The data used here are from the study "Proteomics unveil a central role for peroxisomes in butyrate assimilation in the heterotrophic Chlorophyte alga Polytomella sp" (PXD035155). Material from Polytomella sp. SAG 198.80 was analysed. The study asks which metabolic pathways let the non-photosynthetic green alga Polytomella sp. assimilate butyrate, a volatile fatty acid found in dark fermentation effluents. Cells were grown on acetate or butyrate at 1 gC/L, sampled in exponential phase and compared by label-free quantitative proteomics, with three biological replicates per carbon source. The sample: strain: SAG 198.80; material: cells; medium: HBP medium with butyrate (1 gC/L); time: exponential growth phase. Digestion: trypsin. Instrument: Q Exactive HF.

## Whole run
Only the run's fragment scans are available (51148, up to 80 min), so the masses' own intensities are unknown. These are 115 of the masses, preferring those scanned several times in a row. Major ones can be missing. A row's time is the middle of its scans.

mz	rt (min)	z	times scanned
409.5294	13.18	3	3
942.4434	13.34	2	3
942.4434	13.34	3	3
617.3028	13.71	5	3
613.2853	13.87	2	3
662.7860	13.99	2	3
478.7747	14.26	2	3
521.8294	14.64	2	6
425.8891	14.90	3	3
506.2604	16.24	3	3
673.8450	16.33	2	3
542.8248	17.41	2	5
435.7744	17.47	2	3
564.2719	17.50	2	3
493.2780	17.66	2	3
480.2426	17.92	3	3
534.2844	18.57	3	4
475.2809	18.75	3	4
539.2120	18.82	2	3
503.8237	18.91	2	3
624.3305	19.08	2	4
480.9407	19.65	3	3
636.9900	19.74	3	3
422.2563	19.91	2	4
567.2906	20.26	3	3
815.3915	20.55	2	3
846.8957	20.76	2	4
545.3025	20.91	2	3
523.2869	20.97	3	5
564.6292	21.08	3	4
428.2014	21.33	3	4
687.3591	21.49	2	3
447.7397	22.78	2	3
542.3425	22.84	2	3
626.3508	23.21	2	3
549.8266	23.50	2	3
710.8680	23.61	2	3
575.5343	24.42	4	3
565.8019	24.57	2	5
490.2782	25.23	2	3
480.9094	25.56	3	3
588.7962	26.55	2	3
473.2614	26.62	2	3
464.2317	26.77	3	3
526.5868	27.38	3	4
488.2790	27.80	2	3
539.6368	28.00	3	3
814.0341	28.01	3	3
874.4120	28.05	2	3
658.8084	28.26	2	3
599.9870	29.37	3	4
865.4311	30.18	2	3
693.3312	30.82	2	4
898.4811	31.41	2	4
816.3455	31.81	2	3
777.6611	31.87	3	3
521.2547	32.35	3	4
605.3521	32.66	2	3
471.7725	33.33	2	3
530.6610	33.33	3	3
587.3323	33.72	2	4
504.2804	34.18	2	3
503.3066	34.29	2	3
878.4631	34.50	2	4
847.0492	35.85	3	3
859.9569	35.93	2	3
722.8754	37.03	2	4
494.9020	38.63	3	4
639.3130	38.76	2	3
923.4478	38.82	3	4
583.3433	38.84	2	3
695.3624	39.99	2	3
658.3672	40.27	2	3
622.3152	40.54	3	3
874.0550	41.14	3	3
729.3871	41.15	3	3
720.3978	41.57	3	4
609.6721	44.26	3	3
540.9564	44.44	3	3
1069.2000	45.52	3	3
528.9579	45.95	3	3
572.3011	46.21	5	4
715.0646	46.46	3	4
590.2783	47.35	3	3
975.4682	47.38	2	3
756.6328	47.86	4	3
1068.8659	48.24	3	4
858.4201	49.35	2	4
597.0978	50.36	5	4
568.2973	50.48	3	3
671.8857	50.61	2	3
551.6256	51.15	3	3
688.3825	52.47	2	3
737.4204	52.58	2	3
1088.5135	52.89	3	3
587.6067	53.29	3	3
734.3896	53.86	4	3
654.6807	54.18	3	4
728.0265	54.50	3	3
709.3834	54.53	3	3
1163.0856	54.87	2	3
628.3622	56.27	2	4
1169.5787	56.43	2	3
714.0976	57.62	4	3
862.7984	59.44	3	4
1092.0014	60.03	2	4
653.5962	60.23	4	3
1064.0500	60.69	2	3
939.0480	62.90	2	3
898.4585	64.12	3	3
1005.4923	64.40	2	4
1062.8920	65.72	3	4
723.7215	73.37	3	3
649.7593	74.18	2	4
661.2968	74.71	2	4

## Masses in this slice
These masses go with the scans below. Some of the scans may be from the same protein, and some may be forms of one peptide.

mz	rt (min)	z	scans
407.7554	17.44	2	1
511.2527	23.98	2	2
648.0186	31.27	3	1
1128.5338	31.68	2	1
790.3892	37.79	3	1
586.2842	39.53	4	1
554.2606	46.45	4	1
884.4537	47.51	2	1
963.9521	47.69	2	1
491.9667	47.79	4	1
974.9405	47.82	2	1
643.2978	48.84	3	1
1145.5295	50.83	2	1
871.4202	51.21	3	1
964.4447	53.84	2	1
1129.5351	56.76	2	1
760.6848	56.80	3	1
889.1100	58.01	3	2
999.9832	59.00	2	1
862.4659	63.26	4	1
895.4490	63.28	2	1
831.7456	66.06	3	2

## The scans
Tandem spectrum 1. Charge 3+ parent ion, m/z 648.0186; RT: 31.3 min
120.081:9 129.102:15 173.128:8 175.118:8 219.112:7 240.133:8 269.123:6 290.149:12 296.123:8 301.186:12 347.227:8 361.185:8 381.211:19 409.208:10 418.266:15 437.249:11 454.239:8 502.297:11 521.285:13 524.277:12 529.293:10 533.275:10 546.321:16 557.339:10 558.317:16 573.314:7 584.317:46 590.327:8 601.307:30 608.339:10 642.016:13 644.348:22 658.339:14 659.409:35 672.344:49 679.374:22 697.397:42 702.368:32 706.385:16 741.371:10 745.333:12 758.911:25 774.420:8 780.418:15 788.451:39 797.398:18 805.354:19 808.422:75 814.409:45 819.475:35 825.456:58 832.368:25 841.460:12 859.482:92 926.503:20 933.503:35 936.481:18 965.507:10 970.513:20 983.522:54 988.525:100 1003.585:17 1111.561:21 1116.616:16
Call: no confident match

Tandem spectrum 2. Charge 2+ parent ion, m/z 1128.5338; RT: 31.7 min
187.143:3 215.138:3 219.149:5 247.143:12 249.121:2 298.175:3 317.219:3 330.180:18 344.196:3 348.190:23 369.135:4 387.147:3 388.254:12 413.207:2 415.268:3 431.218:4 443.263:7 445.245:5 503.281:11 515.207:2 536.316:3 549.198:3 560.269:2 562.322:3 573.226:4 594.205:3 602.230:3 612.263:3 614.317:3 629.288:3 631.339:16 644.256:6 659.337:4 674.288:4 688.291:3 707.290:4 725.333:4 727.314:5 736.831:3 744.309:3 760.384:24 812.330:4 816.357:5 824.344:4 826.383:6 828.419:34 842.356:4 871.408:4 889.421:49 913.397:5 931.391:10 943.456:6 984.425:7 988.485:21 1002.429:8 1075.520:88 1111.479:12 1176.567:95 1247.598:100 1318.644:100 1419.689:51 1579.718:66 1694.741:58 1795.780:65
Call: VFTLTDC[+57.0215]TAATSVEEQDAAVK (99%)
Labelled peaks:
* 317.219 = y3
* 388.254 = y4
* 503.281 = y5
* 631.339 = y6
* 760.384 = y7
* 889.421 = y8
* 988.485 = y9
* 1075.520 = y10
* 1176.567 = y11
* 1247.598 = y12
* 1318.644 = y13
* 1419.689 = y14
* 1579.718 = y15
* 1694.741 = y16
* 1795.780 = y17
* 247.143 = b2
* 348.190 = b3
* 562.322 = b5
* 614.317 = y6-NH3
* 871.408 = y8-H2O
* 330.180 = b3-H2O
* 443.263 = b4-H2O
* 659.337 = b6-H2O
* 219.149 = a2
* 187.143 = int(TL-CO)
* 215.138 = int(TL)
* 249.121 = int(FT)
* 387.147 = int(EEQ)

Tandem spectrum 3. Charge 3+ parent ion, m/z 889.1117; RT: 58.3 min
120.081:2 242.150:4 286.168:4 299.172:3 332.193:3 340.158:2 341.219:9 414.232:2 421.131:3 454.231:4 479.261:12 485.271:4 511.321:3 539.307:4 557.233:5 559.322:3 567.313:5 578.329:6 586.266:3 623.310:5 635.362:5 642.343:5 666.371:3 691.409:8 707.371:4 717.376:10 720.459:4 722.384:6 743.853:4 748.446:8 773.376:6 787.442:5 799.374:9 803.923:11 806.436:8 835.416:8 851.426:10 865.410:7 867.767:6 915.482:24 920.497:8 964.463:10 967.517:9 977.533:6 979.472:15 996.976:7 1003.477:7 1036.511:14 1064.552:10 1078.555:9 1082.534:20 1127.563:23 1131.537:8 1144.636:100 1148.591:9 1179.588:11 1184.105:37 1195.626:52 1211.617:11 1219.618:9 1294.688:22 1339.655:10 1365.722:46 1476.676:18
Call: RLFAFIGDGSFQM[+15.9949]TVQEVSTM[+15.9949]LR (99%)
Labelled peaks:
* 623.310 = y5
* 722.384 = y6
* 851.426 = y7
* 979.472 = y8
* 1078.555 = y9
* 1179.588 = y10
* 799.374 = y21+++
* 635.362 = b5
* 748.446 = b6
* 920.497 = b8
* 977.533 = b9
* 1064.552 = b10
* 1211.617 = b11
* 1339.655 = b12
* 743.853 = b13++
* 559.322 = y5-CH4SO
* 915.482 = y8-CH4SO
* 835.416 = b15-NH3++
* 867.767 = parent-CH4SO+++
* 120.081 = Imm-F
Another precursor seems to contribute: TALQAVIDHIQEELAK, 2+, precursor 889.99. Ions: b4 414.232, b5 485.271, y6 717.376, y8 967.517, y10 1195.626, y11 1294.688, y12 1365.722

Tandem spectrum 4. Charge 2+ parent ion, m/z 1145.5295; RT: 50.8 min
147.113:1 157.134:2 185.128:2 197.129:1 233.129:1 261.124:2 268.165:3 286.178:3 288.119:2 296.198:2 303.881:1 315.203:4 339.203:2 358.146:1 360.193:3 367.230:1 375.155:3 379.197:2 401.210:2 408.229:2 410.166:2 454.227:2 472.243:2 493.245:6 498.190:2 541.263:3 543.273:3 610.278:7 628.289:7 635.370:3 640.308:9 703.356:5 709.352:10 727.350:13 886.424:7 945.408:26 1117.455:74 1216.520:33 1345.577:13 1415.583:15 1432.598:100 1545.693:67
Call: ALTADSSVISEVGDSW[+31.9898]FNTMK (85%)
Labelled peaks:
* 147.113 = y1
* 379.197 = y3
* 493.245 = y4
* 640.308 = y5
* 945.408 = y7
* 1117.455 = y9
* 1216.520 = y10
* 1345.577 = y11
* 1432.598 = y12
* 1545.693 = y13
* 185.128 = b2
* 286.178 = b3
* 472.243 = b5
* 261.124 = y2-NH3
* 1415.583 = y12-NH3
* 268.165 = b3-H2O
* 339.203 = b4-H2O
* 454.227 = b5-H2O
* 541.263 = b6-H2O
* 628.289 = b7-H2O
* 727.350 = b8-H2O
* 157.134 = a2
* 288.119 = int(TAD)

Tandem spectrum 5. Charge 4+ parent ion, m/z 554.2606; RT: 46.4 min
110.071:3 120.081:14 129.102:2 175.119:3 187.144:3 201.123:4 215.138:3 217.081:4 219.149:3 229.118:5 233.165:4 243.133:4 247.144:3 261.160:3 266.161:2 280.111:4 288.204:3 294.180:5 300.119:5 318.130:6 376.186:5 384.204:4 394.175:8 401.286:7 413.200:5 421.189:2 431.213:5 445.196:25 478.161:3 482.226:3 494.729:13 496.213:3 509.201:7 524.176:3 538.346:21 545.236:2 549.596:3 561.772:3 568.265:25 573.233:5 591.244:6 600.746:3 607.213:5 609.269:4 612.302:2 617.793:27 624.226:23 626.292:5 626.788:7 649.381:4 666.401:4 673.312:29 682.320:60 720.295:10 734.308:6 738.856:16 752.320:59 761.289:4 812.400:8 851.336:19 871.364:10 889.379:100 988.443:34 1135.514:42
Call: TDTLC[+57.0215]FIEVFVHKDDC[+57.0215]SK (99%)
Labelled peaks:
* 394.175 = y3
* 509.201 = y4
* 624.226 = y5
* 752.320 = y6
* 889.379 = y7
* 445.196 = y7++
* 988.443 = y8
* 494.729 = y8++
* 1135.514 = y9
* 568.265 = y9++
* 617.793 = y10++
* 682.320 = y11++
* 738.856 = y12++
* 812.400 = y13++
* 217.081 = b2
* 318.130 = b3
* 431.213 = b4
* 591.244 = b5
* 129.102 = y1-H2O
* 607.213 = y5-NH3
* 734.308 = y6-H2O
* 871.364 = y7-H2O
* 673.312 = y11-H2O++
* 300.119 = b3-H2O
* 413.200 = b4-H2O
* 573.233 = b5-H2O
* 720.295 = b6-H2O
* 187.144 = int(TL-CO)
* 201.123 = int(EV-CO)
* 215.138 = int(TL)
* 219.149 = int(VF-CO)
* 229.118 = int(EV)
* 233.165 = int(FI-CO)
* 243.133 = int(IE)
* 247.144 = int(VF)
* 261.160 = int(FI)
* 266.161 = int(HK)
* 376.186 = int(EVF)
* 384.204 = int(FVH)
* 421.189 = int(LC[+57.0215]F)
* 496.213 = int(HKDD)
* 110.071 = Imm-H
* 120.081 = Imm-F

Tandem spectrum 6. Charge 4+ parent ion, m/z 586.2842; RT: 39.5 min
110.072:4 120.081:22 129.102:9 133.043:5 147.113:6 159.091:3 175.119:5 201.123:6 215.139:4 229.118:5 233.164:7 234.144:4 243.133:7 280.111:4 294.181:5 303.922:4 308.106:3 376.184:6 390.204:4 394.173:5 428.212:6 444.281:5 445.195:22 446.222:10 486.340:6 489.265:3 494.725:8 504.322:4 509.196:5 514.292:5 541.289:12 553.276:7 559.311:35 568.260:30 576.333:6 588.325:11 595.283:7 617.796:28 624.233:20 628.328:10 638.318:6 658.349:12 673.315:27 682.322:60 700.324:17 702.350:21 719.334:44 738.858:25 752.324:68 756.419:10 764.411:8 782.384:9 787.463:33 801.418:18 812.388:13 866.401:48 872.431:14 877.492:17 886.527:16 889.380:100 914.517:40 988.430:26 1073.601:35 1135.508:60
Compared with scan 5, the neutral mass is about 128.09 Da heavier. The peaks in common include that scan's y7++, y8++, y9, y9++, y10++, y11++, y12++ and y13++. Moved by the same mass: that scan's b3 to 446.222 (b4 here), b4 to 559.311 (b5 here), b5 to 719.334 (b6 here).
Call: KTDTLC[+57.0215]FIEVFVHKDDC[+57.0215]SK (99%)
Labelled peaks:
* 147.113 = y1
* 234.144 = y2
* 394.173 = y3
* 509.196 = y4
* 624.233 = y5
* 752.324 = y6
* 889.380 = y7
* 445.195 = y7++
* 494.725 = y8++
* 1135.508 = y9
* 568.260 = y9++
* 617.796 = y10++
* 682.322 = y11++
* 738.858 = y12++
* 812.388 = y13++
* 595.283 = y14+++
* 446.222 = b4
* 559.311 = b5
* 719.334 = b6
* 866.401 = b7
* 129.102 = y1-H2O
* 673.315 = y11-H2O++
* 428.212 = b4-H2O
* 541.289 = b5-H2O
* 201.123 = int(EV-CO)
* 215.139 = int(TL)
* 229.118 = int(EV)
* 243.133 = int(IE)
* 280.111 = int(C[+57.0215]F-CO)
* 308.106 = int(C[+57.0215]F)
* 376.184 = int(EVF)
* 390.204 = int(FIE)
* 489.265 = int(FIEV)
* 110.072 = Imm-H
* 120.081 = Imm-F
* 133.043 = Imm-C(cam)
Another precursor seems to contribute: INKGTIEIVSDVIVVR, 3+, precursor 585.68. Ions: y1 175.119, y4 486.340, b5 514.292, b7 756.419, y7 787.463, y8 886.527

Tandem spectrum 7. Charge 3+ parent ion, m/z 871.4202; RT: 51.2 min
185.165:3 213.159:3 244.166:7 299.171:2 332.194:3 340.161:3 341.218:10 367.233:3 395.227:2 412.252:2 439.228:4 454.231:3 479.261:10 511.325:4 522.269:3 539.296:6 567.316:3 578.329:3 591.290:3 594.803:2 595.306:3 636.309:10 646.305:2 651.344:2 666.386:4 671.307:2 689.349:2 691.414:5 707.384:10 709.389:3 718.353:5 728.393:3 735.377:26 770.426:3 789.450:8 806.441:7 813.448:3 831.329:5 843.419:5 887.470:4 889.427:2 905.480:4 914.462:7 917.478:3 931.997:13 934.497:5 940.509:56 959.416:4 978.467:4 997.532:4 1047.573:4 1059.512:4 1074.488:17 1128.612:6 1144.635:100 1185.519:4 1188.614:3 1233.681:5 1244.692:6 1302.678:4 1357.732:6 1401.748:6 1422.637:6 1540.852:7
Call: YGSIGWSVGAVLGYQC[+57.0215]ADQQLDPK (90%)
Labelled peaks:
* 244.166 = y2
* 728.393 = y6
* 843.419 = y7
* 914.462 = y8
* 1074.488 = y9
* 1422.637 = y12
* 978.467 = b10
* 1185.519 = y10-NH3
* 646.305 = b6-H2O
* 889.427 = b9-H2O

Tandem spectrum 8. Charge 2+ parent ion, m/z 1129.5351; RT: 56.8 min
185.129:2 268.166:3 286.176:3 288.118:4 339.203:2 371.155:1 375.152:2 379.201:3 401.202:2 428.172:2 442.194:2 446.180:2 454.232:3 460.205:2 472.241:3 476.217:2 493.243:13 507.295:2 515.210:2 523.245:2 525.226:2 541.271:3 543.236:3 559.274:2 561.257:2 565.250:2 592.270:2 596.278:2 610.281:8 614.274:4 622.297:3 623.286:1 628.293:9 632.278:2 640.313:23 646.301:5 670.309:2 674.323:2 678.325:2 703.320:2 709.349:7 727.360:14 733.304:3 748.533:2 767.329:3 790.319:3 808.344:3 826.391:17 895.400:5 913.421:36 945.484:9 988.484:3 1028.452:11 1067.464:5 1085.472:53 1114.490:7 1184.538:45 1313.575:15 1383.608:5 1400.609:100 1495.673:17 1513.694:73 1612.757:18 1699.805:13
Against scan 4, the neutral mass is about 31.99 Da lighter. Shared peaks include scan 4's b2, b3, b5, y3, y4 and y5. Moved by the same mass: that scan's y7 to 913.421, y9 to 1085.472, y10 to 1184.538, y11 to 1313.575, y12 to 1400.609.
Call: ALTADSSVISEVGDSWFNTMK (99%)
Labelled peaks:
* 379.201 = y3
* 493.243 = y4
* 640.313 = y5
* 826.391 = y6
* 913.421 = y7
* 1028.452 = y8
* 1085.472 = y9
* 1184.538 = y10
* 1313.575 = y11
* 1400.609 = y12
* 1513.694 = y13
* 1612.757 = y14
* 1699.805 = y15
* 185.129 = b2
* 286.176 = b3
* 472.241 = b5
* 559.274 = b6
* 646.301 = b7
* 945.484 = b10
* 476.217 = y4-NH3
* 622.297 = y5-H2O
* 623.286 = y5-NH3
* 1067.464 = y9-H2O
* 1495.673 = y13-H2O
* 268.166 = b3-H2O
* 339.203 = b4-H2O
* 454.232 = b5-H2O
* 628.293 = b7-H2O
* 727.360 = b8-H2O
* 288.118 = int(TAD)
* 375.152 = int(TADS)
* 401.202 = int(LTAD)

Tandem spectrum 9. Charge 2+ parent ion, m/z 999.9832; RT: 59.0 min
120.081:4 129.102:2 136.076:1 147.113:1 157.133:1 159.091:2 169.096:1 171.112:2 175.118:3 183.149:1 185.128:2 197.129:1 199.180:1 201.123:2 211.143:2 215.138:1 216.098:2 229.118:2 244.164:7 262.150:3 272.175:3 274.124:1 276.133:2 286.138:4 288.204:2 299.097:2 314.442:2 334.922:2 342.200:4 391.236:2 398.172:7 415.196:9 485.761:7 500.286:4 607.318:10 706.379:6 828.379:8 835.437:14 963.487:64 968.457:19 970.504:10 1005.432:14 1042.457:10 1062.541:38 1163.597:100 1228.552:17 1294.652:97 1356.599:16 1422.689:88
Call: IGDGSFQMTVQEVSTMLR (99%)
Labelled peaks:
* 175.118 = y1
* 288.204 = y2
* 607.318 = y5
* 706.379 = y6
* 835.437 = y7
* 963.487 = y8
* 1062.541 = y9
* 1163.597 = y10
* 1294.652 = y11
* 1422.689 = y12
* 171.112 = b2
* 286.138 = b3
* 201.123 = int(TV)
* 229.118 = int(EV)
* 276.133 = int(FQ)
* 120.081 = Imm-F

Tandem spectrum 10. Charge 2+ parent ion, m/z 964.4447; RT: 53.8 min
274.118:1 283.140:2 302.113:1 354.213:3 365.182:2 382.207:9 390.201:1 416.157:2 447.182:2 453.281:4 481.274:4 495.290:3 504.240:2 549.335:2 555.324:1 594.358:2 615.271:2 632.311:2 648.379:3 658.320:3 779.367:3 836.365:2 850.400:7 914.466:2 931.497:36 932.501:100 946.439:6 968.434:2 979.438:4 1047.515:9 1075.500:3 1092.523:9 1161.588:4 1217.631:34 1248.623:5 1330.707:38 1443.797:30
Call: N[+0.9840]WNYTGVIEAFQNGEGK (70%); or NWN[+0.9840]YTGVIEAFQNGEGK (15%)
Positional isomers that this scan does not fully resolve.
Labelled peaks (first sequence):
* 390.201 = y4
* 504.240 = y5
* 632.311 = y6
* 779.367 = y7
* 850.400 = y8
* 979.438 = y9
* 1092.523 = y10
* 1248.623 = y12
* 302.113 = b2
* 416.157 = b3
* 836.365 = b7
* 615.271 = y6-NH3
* 1075.500 = y10-NH3
* 274.118 = a2

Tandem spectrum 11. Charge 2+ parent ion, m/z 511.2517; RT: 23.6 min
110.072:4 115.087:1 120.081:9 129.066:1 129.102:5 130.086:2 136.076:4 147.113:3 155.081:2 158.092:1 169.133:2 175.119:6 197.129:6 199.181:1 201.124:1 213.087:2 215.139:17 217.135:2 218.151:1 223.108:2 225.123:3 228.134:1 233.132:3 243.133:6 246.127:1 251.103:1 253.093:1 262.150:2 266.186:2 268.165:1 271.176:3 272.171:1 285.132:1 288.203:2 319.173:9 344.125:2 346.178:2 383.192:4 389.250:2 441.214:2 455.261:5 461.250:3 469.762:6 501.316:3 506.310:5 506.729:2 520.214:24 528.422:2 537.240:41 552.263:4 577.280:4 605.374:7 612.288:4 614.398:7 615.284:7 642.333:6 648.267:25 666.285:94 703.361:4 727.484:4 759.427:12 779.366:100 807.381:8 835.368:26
Call: ELLEW[+31.9898]GSR (90%)
Labelled peaks:
* 175.119 = y1
* 262.150 = y2
* 319.173 = y3
* 537.240 = y4
* 666.285 = y5
* 779.366 = y6
* 243.133 = b2
* 158.092 = y1-NH3
* 520.214 = y4-NH3
* 648.267 = y5-H2O
* 225.123 = b2-H2O
* 215.139 = a2

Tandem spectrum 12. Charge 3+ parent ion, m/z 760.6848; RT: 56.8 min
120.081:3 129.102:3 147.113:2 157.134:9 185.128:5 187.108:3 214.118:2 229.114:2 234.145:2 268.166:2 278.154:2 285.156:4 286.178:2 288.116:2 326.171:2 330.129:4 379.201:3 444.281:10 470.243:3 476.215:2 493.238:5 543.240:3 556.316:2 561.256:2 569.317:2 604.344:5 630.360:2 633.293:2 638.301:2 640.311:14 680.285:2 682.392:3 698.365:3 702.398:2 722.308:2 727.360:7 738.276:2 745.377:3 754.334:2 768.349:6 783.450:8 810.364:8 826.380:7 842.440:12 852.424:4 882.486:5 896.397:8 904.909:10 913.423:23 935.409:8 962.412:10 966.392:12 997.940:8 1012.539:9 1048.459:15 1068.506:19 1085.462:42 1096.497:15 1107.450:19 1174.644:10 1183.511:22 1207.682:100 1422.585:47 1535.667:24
Compared with scan 8, the neutral mass is about 21.98 Da heavier. Recurring here: scan 8's b2, b3, y3, y4, y5, y6, y7 and y9. Shifted by that mass: scan 8's y12 to 1422.585, y13 to 1535.667.
Call: ALTADSSVISEVGDSWFNTMK + a sodium ion in place of a proton (+21.982 Da) (site open) (90%)
Labelled peaks:
* 147.113 = y1
* 278.154 = y2
* 379.201 = y3
* 493.238 = y4
* 640.311 = y5
* 826.380 = y6
* 913.423 = y7
* 1085.462 = y9
* 543.240 = y9++
* 1422.585 = y12
* 1535.667 = y13
* 768.349 = y13++
* 904.909 = y16++
* 962.412 = y17++
* 997.940 = y18++
* 1048.459 = y19++
* 185.128 = b2
* 286.178 = b3
* 745.377 = b8
* 1096.497 = b11
* 129.102 = y1-H2O
* 476.215 = y4-NH3
* 896.397 = y7-NH3
* 268.166 = b3-H2O
* 727.360 = b8-H2O
* 157.134 = a2
* 187.108 = int(SV)
* 288.116 = int(TAD)
* 120.081 = Imm-F

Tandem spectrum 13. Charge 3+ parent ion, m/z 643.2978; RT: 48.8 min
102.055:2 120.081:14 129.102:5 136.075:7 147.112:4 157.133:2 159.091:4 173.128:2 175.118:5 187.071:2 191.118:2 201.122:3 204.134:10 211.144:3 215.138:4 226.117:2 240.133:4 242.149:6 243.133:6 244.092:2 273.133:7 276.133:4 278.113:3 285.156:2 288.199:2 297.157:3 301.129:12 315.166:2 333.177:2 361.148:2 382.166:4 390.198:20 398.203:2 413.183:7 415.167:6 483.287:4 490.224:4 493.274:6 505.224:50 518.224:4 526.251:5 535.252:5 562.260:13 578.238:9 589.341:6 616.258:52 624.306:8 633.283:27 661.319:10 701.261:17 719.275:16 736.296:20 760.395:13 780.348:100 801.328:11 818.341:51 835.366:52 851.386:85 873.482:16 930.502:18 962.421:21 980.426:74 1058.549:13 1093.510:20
Call: NWNYTGVIEAFQN[+0.9840]GEGK (99%)
Labelled peaks:
* 147.112 = y1
* 204.134 = y2
* 333.177 = y3
* 390.198 = y4
* 505.224 = y5
* 633.283 = y6
* 780.348 = y7
* 851.386 = y8
* 980.426 = y9
* 1093.510 = y10
* 301.129 = b2
* 415.167 = b3
* 578.238 = b4
* 736.296 = b6
* 835.366 = b7
* 129.102 = y1-H2O
* 315.166 = y3-H2O
* 616.258 = y6-NH3
* 382.166 = y7-NH3++
* 962.421 = y9-H2O
* 719.275 = b6-NH3
* 818.341 = b7-NH3
* 273.133 = a2
* 187.071 = int(GE)
* 215.138 = int(IE-CO)
* 243.133 = int(IE)
* 244.092 = int(QN[+0.9840])
* 276.133 = int(FQ)
* 278.113 = int(NY)
* 102.055 = Imm-E
* 120.081 = Imm-F
* 136.075 = Imm-Y
* 159.091 = Imm-W

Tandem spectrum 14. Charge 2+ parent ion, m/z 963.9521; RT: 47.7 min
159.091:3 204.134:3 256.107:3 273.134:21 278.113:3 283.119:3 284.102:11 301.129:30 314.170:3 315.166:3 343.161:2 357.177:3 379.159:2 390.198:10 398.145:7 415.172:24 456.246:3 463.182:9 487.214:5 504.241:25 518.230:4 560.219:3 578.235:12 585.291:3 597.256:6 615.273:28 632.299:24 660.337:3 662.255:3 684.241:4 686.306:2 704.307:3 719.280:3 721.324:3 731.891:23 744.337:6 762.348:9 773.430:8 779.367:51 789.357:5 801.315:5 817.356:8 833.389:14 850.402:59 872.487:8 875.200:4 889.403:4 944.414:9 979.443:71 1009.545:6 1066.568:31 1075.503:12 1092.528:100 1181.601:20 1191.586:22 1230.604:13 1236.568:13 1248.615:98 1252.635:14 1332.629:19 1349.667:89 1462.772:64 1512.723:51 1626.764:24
Relative to scan 13, this peptide measures about 0.98 Da lighter. Recurring here: scan 13's b2, b3, b4, y2 and y4. Moved by the same mass: that scan's y5 to 504.241, y6 to 632.299, y7 to 779.367, y8 to 850.402, y9 to 979.443.
Call: NWNYTGVIEAFQNGEGK (99%)
Labelled peaks:
* 204.134 = y2
* 390.198 = y4
* 504.241 = y5
* 632.299 = y6
* 779.367 = y7
* 850.402 = y8
* 979.443 = y9
* 1092.528 = y10
* 1191.586 = y11
* 1248.615 = y12
* 1349.667 = y13
* 1512.723 = y14
* 1626.764 = y15
* 301.129 = b2
* 415.172 = b3
* 578.235 = b4
* 315.166 = y3-H2O
* 487.214 = y5-NH3
* 615.273 = y6-NH3
* 762.348 = y7-NH3
* 1075.503 = y10-NH3
* 1230.604 = y12-H2O
* 1332.629 = y13-NH3
* 283.119 = b2-H2O
* 284.102 = b2-NH3
* 398.145 = b3-NH3
* 560.219 = b4-H2O
* 662.255 = b5-NH3
* 719.280 = b6-NH3
* 817.356 = b7-H2O
* 273.134 = a2
* 278.113 = int(NY)
* 314.170 = int(IEA)
* 379.159 = int(NYT)
* 159.091 = Imm-W

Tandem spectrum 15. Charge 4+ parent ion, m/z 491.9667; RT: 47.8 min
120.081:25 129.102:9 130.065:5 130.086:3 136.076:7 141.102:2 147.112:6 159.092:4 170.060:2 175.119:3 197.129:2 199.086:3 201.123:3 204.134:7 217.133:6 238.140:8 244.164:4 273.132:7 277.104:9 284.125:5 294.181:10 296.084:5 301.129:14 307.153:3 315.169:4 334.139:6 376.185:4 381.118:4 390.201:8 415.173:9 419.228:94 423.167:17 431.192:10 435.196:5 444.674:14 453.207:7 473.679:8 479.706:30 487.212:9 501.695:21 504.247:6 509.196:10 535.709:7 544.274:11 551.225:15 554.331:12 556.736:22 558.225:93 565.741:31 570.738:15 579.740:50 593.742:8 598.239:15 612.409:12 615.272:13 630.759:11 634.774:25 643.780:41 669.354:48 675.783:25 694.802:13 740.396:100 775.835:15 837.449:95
Compared with scan 14, the neutral mass is about 37.95 Da heavier. Shared peaks include that scan's b2, b3, y2, y4 and y5.
Call: NWNYTGVIEAFQNGEGK, carrying a calcium ion in place of two protons (+37.947 Da) at an undetermined site (90%)
Labelled peaks:
* 147.112 = y1
* 204.134 = y2
* 390.201 = y4
* 504.247 = y5
* 509.196 = y9++
* 565.741 = y10++
* 615.272 = y11++
* 643.780 = y12++
* 775.835 = y14++
* 301.129 = b2
* 415.173 = b3
* 129.102 = y1-H2O
* 130.086 = y1-NH3
* 315.169 = y3-H2O
* 487.212 = y5-NH3
* 556.736 = y10-H2O++
* 634.774 = y12-H2O++
* 273.132 = a2
* 120.081 = Imm-F
* 136.076 = Imm-Y
* 159.092 = Imm-W

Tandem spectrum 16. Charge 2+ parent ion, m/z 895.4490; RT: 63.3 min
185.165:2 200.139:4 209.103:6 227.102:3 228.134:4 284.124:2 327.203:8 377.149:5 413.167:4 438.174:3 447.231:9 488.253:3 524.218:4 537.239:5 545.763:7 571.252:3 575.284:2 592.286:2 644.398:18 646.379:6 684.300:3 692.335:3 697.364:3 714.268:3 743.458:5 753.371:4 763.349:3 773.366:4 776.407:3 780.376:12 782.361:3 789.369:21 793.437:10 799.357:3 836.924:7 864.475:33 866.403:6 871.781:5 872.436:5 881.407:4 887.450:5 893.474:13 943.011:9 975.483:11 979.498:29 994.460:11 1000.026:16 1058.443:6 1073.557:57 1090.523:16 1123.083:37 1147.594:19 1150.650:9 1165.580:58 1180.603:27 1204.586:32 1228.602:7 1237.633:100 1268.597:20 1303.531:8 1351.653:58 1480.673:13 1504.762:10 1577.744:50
Call: IVPEGEWDAFMNILR (99%)
Labelled peaks:
* 646.379 = y5
* 793.437 = y6
* 864.475 = y7
* 979.498 = y8
* 1165.580 = y9
* 1351.653 = y11
* 1480.673 = y12
* 1577.744 = y13
* 789.369 = y13++
* 776.407 = y6-NH3
* 1147.594 = y9-H2O
* 780.376 = y13-H2O++
* 185.165 = a2
* 284.124 = int(PEG)
* 413.167 = int(PEGE)
* 714.268 = int(PEGEWD)

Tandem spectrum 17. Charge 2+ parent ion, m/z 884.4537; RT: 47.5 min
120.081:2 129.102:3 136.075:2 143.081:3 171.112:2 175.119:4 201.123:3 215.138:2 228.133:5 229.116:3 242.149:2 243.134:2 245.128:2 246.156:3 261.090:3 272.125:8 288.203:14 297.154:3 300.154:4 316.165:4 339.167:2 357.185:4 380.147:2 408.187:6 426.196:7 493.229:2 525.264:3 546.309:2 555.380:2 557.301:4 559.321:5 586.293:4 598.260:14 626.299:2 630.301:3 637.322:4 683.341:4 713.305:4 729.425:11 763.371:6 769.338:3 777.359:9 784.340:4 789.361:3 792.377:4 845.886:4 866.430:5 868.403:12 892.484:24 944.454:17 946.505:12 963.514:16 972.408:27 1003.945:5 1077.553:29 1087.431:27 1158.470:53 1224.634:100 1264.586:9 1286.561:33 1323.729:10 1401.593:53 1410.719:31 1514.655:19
Call: EVQSVFNAYGIGVDLR selected as M+1 (99%)
Labelled peaks:
* 175.119 = y1
* 288.203 = y2
* 559.321 = y5
* 729.425 = y7
* 892.484 = y8
* 963.514 = y9
* 1077.553 = y10
* 1224.634 = y11
* 1323.729 = y12
* 1410.719 = y13
* 229.116 = b2
* 946.505 = y9-NH3
* 339.167 = b3-H2O
* 426.196 = b4-H2O
* 525.264 = b5-H2O
* 201.123 = a2
* 171.112 = int(GI)
* 228.133 = int(VQ)
* 272.125 = int(GVD)
* 120.081 = Imm-F
* 136.075 = Imm-Y

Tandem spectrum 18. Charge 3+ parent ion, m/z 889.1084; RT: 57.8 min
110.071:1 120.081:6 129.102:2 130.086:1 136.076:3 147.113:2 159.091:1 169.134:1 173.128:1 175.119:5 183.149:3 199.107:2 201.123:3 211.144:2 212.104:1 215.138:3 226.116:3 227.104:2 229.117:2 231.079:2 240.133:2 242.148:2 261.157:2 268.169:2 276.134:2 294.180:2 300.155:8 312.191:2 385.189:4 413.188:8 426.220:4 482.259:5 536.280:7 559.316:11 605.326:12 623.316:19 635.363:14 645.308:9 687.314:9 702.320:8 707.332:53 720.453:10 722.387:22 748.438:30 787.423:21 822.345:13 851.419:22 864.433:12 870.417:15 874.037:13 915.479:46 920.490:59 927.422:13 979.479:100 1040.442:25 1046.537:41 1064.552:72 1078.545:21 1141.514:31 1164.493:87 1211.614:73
The same precursor as scan 3. The peaks in common include that scan's b8, b10, b11, y5, y6, y7, y8 and y9.
Call: RLFAFIGDGSFQM[+15.9949]TVQEVSTM[+15.9949]LR (99%)
Labelled peaks:
* 175.119 = y1
* 536.280 = y4
* 623.316 = y5
* 722.387 = y6
* 851.419 = y7
* 426.220 = y7++
* 979.479 = y8
* 1078.545 = y9
* 635.363 = b5
* 748.438 = b6
* 920.490 = b8
* 1064.552 = b10
* 1211.614 = b11
* 559.316 = y5-CH4SO
* 787.423 = y7-CH4SO
* 915.479 = y8-CH4SO
* 1046.537 = b10-H2O
* 720.453 = a6
* 173.128 = int(TV-CO)
* 201.123 = int(TV)
* 229.117 = int(EV)
* 261.157 = int(LF)
* 276.134 = int(FQ)
* 120.081 = Imm-F

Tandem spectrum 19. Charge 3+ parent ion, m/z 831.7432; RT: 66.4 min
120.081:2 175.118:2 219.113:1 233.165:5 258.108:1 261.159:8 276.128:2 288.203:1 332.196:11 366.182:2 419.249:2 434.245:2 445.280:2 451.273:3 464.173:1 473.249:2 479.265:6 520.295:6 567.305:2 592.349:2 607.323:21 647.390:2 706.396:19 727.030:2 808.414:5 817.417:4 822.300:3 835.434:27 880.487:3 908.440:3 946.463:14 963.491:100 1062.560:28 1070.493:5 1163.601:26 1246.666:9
Compared with scan 9, the neutral mass is about 494.26 Da heavier. Shared peaks include scan 9's y1, y2, y5, y6, y7, y8, y9 and y10.
Call: LFAFIGDGSFQM[+15.9949]TVQEVSTMLR (99%)
Labelled peaks:
* 175.118 = y1
* 288.203 = y2
* 520.295 = y4
* 607.323 = y5
* 706.396 = y6
* 835.434 = y7
* 963.491 = y8
* 1062.560 = y9
* 1163.601 = y10
* 261.159 = b2
* 332.196 = b3
* 479.265 = b4
* 592.349 = b5
* 817.417 = y7-H2O
* 946.463 = y8-NH3
* 473.249 = y8-H2O++
* 233.165 = a2
* 451.273 = a4
* 219.113 = int(FA)
* 258.108 = int(QE)
* 366.182 = int(FAF)
* 120.081 = Imm-F

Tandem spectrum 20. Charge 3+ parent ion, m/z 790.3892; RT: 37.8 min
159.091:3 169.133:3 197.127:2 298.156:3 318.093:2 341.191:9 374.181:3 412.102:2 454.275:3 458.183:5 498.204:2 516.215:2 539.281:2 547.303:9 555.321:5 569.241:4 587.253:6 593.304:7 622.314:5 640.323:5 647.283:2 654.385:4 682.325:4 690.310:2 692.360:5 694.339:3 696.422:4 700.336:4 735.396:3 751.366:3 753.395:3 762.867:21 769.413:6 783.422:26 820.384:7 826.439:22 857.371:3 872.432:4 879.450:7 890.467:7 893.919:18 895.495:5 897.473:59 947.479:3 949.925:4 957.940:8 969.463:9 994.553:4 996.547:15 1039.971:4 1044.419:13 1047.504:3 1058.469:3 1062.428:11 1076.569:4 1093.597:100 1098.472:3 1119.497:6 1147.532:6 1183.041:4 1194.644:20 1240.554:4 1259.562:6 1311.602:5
Call: ASGWGGAIC[+57.0215]DSLTPVAGDVTIHGK (99%)
Labelled peaks:
* 341.191 = y3
* 454.275 = y4
* 555.321 = y5
* 654.385 = y6
* 769.413 = y7
* 826.439 = y8
* 897.473 = y9
* 996.547 = y10
* 1093.597 = y11
* 547.303 = y11++
* 1194.644 = y12
* 516.215 = b6
* 587.253 = b7
* 700.336 = b8
* 1062.428 = b11
* 879.450 = y9-H2O
* 1076.569 = y11-NH3
* 947.479 = y19-NH3++
* 498.204 = b6-H2O
* 569.241 = b7-H2O
* 682.325 = b8-H2O
* 1044.419 = b11-H2O
* 169.133 = int(PV-CO)
* 197.127 = int(PV)
* 539.281 = int(PVAGDV)
* 159.091 = Imm-W

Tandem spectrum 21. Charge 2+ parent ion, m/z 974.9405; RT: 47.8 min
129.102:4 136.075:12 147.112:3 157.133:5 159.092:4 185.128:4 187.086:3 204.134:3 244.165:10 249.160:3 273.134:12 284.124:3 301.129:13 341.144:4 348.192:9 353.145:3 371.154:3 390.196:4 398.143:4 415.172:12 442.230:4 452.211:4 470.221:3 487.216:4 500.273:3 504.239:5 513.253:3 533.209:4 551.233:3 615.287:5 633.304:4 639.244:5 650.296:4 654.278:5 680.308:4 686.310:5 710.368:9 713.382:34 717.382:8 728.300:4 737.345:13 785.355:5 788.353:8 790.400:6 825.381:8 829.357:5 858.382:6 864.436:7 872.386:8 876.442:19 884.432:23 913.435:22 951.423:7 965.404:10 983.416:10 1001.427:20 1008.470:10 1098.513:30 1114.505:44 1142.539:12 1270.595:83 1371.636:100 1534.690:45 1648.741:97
Call: none found

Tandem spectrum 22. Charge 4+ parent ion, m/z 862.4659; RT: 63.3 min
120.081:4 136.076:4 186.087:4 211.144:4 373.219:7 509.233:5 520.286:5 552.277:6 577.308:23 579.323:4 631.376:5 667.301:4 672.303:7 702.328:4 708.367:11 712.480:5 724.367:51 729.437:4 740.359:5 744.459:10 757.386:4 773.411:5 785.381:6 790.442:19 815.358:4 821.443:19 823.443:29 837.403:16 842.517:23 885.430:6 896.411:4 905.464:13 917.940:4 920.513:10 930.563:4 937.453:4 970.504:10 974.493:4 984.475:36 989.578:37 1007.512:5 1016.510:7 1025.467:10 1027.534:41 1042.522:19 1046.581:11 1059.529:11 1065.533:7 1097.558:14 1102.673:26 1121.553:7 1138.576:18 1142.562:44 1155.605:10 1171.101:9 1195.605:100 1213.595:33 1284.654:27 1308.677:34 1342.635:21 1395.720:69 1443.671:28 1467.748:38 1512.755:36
Call: YNLKPIIFLINNGGYTIEVEIHDGPYNVIK (90%)
Labelled peaks:
* 790.442 = y7
* 905.464 = y8
* 1042.522 = y9
* 1155.605 = y10
* 1284.654 = y11
* 1512.755 = y13
* 1059.529 = y19++
* 729.437 = b6
* 842.517 = b7
* 989.578 = b8
* 1102.673 = b9
* 773.411 = y7-NH3
* 1138.576 = y10-NH3
* 120.081 = Imm-F
* 136.076 = Imm-Y

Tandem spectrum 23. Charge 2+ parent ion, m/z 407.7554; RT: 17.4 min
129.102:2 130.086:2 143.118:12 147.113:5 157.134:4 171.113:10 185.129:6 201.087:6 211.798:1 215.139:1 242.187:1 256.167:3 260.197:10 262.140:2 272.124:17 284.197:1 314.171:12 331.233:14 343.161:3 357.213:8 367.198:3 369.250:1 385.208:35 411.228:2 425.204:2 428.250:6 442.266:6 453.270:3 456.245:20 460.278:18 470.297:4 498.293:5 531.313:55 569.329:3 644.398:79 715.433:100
Call: VALAEAIK (99%)
Labelled peaks:
* 147.113 = y1
* 260.197 = y2
* 331.233 = y3
* 460.278 = y4
* 531.313 = y5
* 644.398 = y6
* 715.433 = y7
* 171.113 = b2
* 284.197 = b3
* 129.102 = y1-H2O
* 130.086 = y1-NH3
* 242.187 = y2-H2O
* 442.266 = y4-H2O
* 143.118 = a2
* 157.134 = int(AL-CO)
* 185.129 = int(AL)
* 201.087 = int(AE)
* 256.167 = int(ALA)
* 272.124 = int(AEA)
* 314.171 = int(LAE)
* 385.208 = int(ALAE)

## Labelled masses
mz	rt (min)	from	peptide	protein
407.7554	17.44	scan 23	VALAEAIK	pyruvate decarboxylase (A0A7S0VED7)
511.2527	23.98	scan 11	ELLEW[+31.9898]GSR	pyruvate decarboxylase (A0A7S0VED7)
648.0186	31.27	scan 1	unknown	-
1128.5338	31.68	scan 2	VFTLTDC[+57.0215]TAATSVEEQDAAVK	Isochorismatase-like domain-containing protein (A0A7S0VCW5)
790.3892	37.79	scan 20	ASGWGGAIC[+57.0215]DSLTPVAGDVTIHGK	Isochorismatase-like domain-containing protein (A0A7S0VCW5)
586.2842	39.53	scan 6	KTDTLC[+57.0215]FIEVFVHKDDC[+57.0215]SK	pyruvate decarboxylase (A0A7S0VED7)
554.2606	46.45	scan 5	TDTLC[+57.0215]FIEVFVHKDDC[+57.0215]SK	pyruvate decarboxylase (A0A7S0VED7)
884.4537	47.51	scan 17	EVQSVFNAYGIGVDLR selected as M+1	DNA-directed RNA polymerase I subunit RPA1 (A0A7S0UZU6)
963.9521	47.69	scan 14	NWNYTGVIEAFQNGEGK	pyruvate decarboxylase (A0A7S0VED7)
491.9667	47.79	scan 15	NWNYTGVIEAFQNGEGK with a calcium ion in place of two protons (+37.947 Da); the site is not settled	pyruvate decarboxylase (A0A7S0VED7)
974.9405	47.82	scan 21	unknown	-
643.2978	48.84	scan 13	NWNYTGVIEAFQN[+0.9840]GEGK	pyruvate decarboxylase (A0A7S0VED7)
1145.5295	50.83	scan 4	ALTADSSVISEVGDSW[+31.9898]FNTMK	pyruvate decarboxylase (A0A7S0VED7)
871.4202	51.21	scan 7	YGSIGWSVGAVLGYQC[+57.0215]ADQQLDPK	pyruvate decarboxylase (A0A7S0VED7)
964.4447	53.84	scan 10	N[+0.9840]WNYTGVIEAFQNGEGK (site uncertain)	pyruvate decarboxylase (A0A7S0VED7)
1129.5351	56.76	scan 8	ALTADSSVISEVGDSWFNTMK	pyruvate decarboxylase (A0A7S0VED7)
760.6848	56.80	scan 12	ALTADSSVISEVGDSWFNTMK plus a sodium ion in place of a proton (+21.982 Da), site not determined	pyruvate decarboxylase (A0A7S0VED7)
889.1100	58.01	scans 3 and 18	RLFAFIGDGSFQM[+15.9949]TVQEVSTM[+15.9949]LR	pyruvate decarboxylase (A0A7S0VED7)
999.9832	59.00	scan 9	IGDGSFQMTVQEVSTMLR	pyruvate decarboxylase (A0A7S0VED7)
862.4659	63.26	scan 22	YNLKPIIFLINNGGYTIEVEIHDGPYNVIK	pyruvate decarboxylase (A0A7S0VED7)
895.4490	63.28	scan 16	IVPEGEWDAFMNILR	SAM-dependent MTase RsmB/NOP-type domain-containing protein (A0A7S0URP6)
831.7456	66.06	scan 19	LFAFIGDGSFQM[+15.9949]TVQEVSTMLR	pyruvate decarboxylase (A0A7S0VED7)

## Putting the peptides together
- Scans 2 and 20: 2 peptides of Isochorismatase-like domain-containing protein (PPAR00522_LOCUS14767, A0A7S0VCW5, Polytomella parva). These scans cover residues 88-111 and 159-179 of its 199 residues.
- Scans 3, 4, 5, 6, 7, 8, 9, 10, 11, 12, 13, 14, 15, 18, 19, 22 and 23: 11 peptides of pyruvate decarboxylase (PPAR00522_LOCUS19080, A0A7S0VED7, Polytomella parva). These scans cover residues 381-401, 416-439, 441-510 and 524-558 of its 570 residues.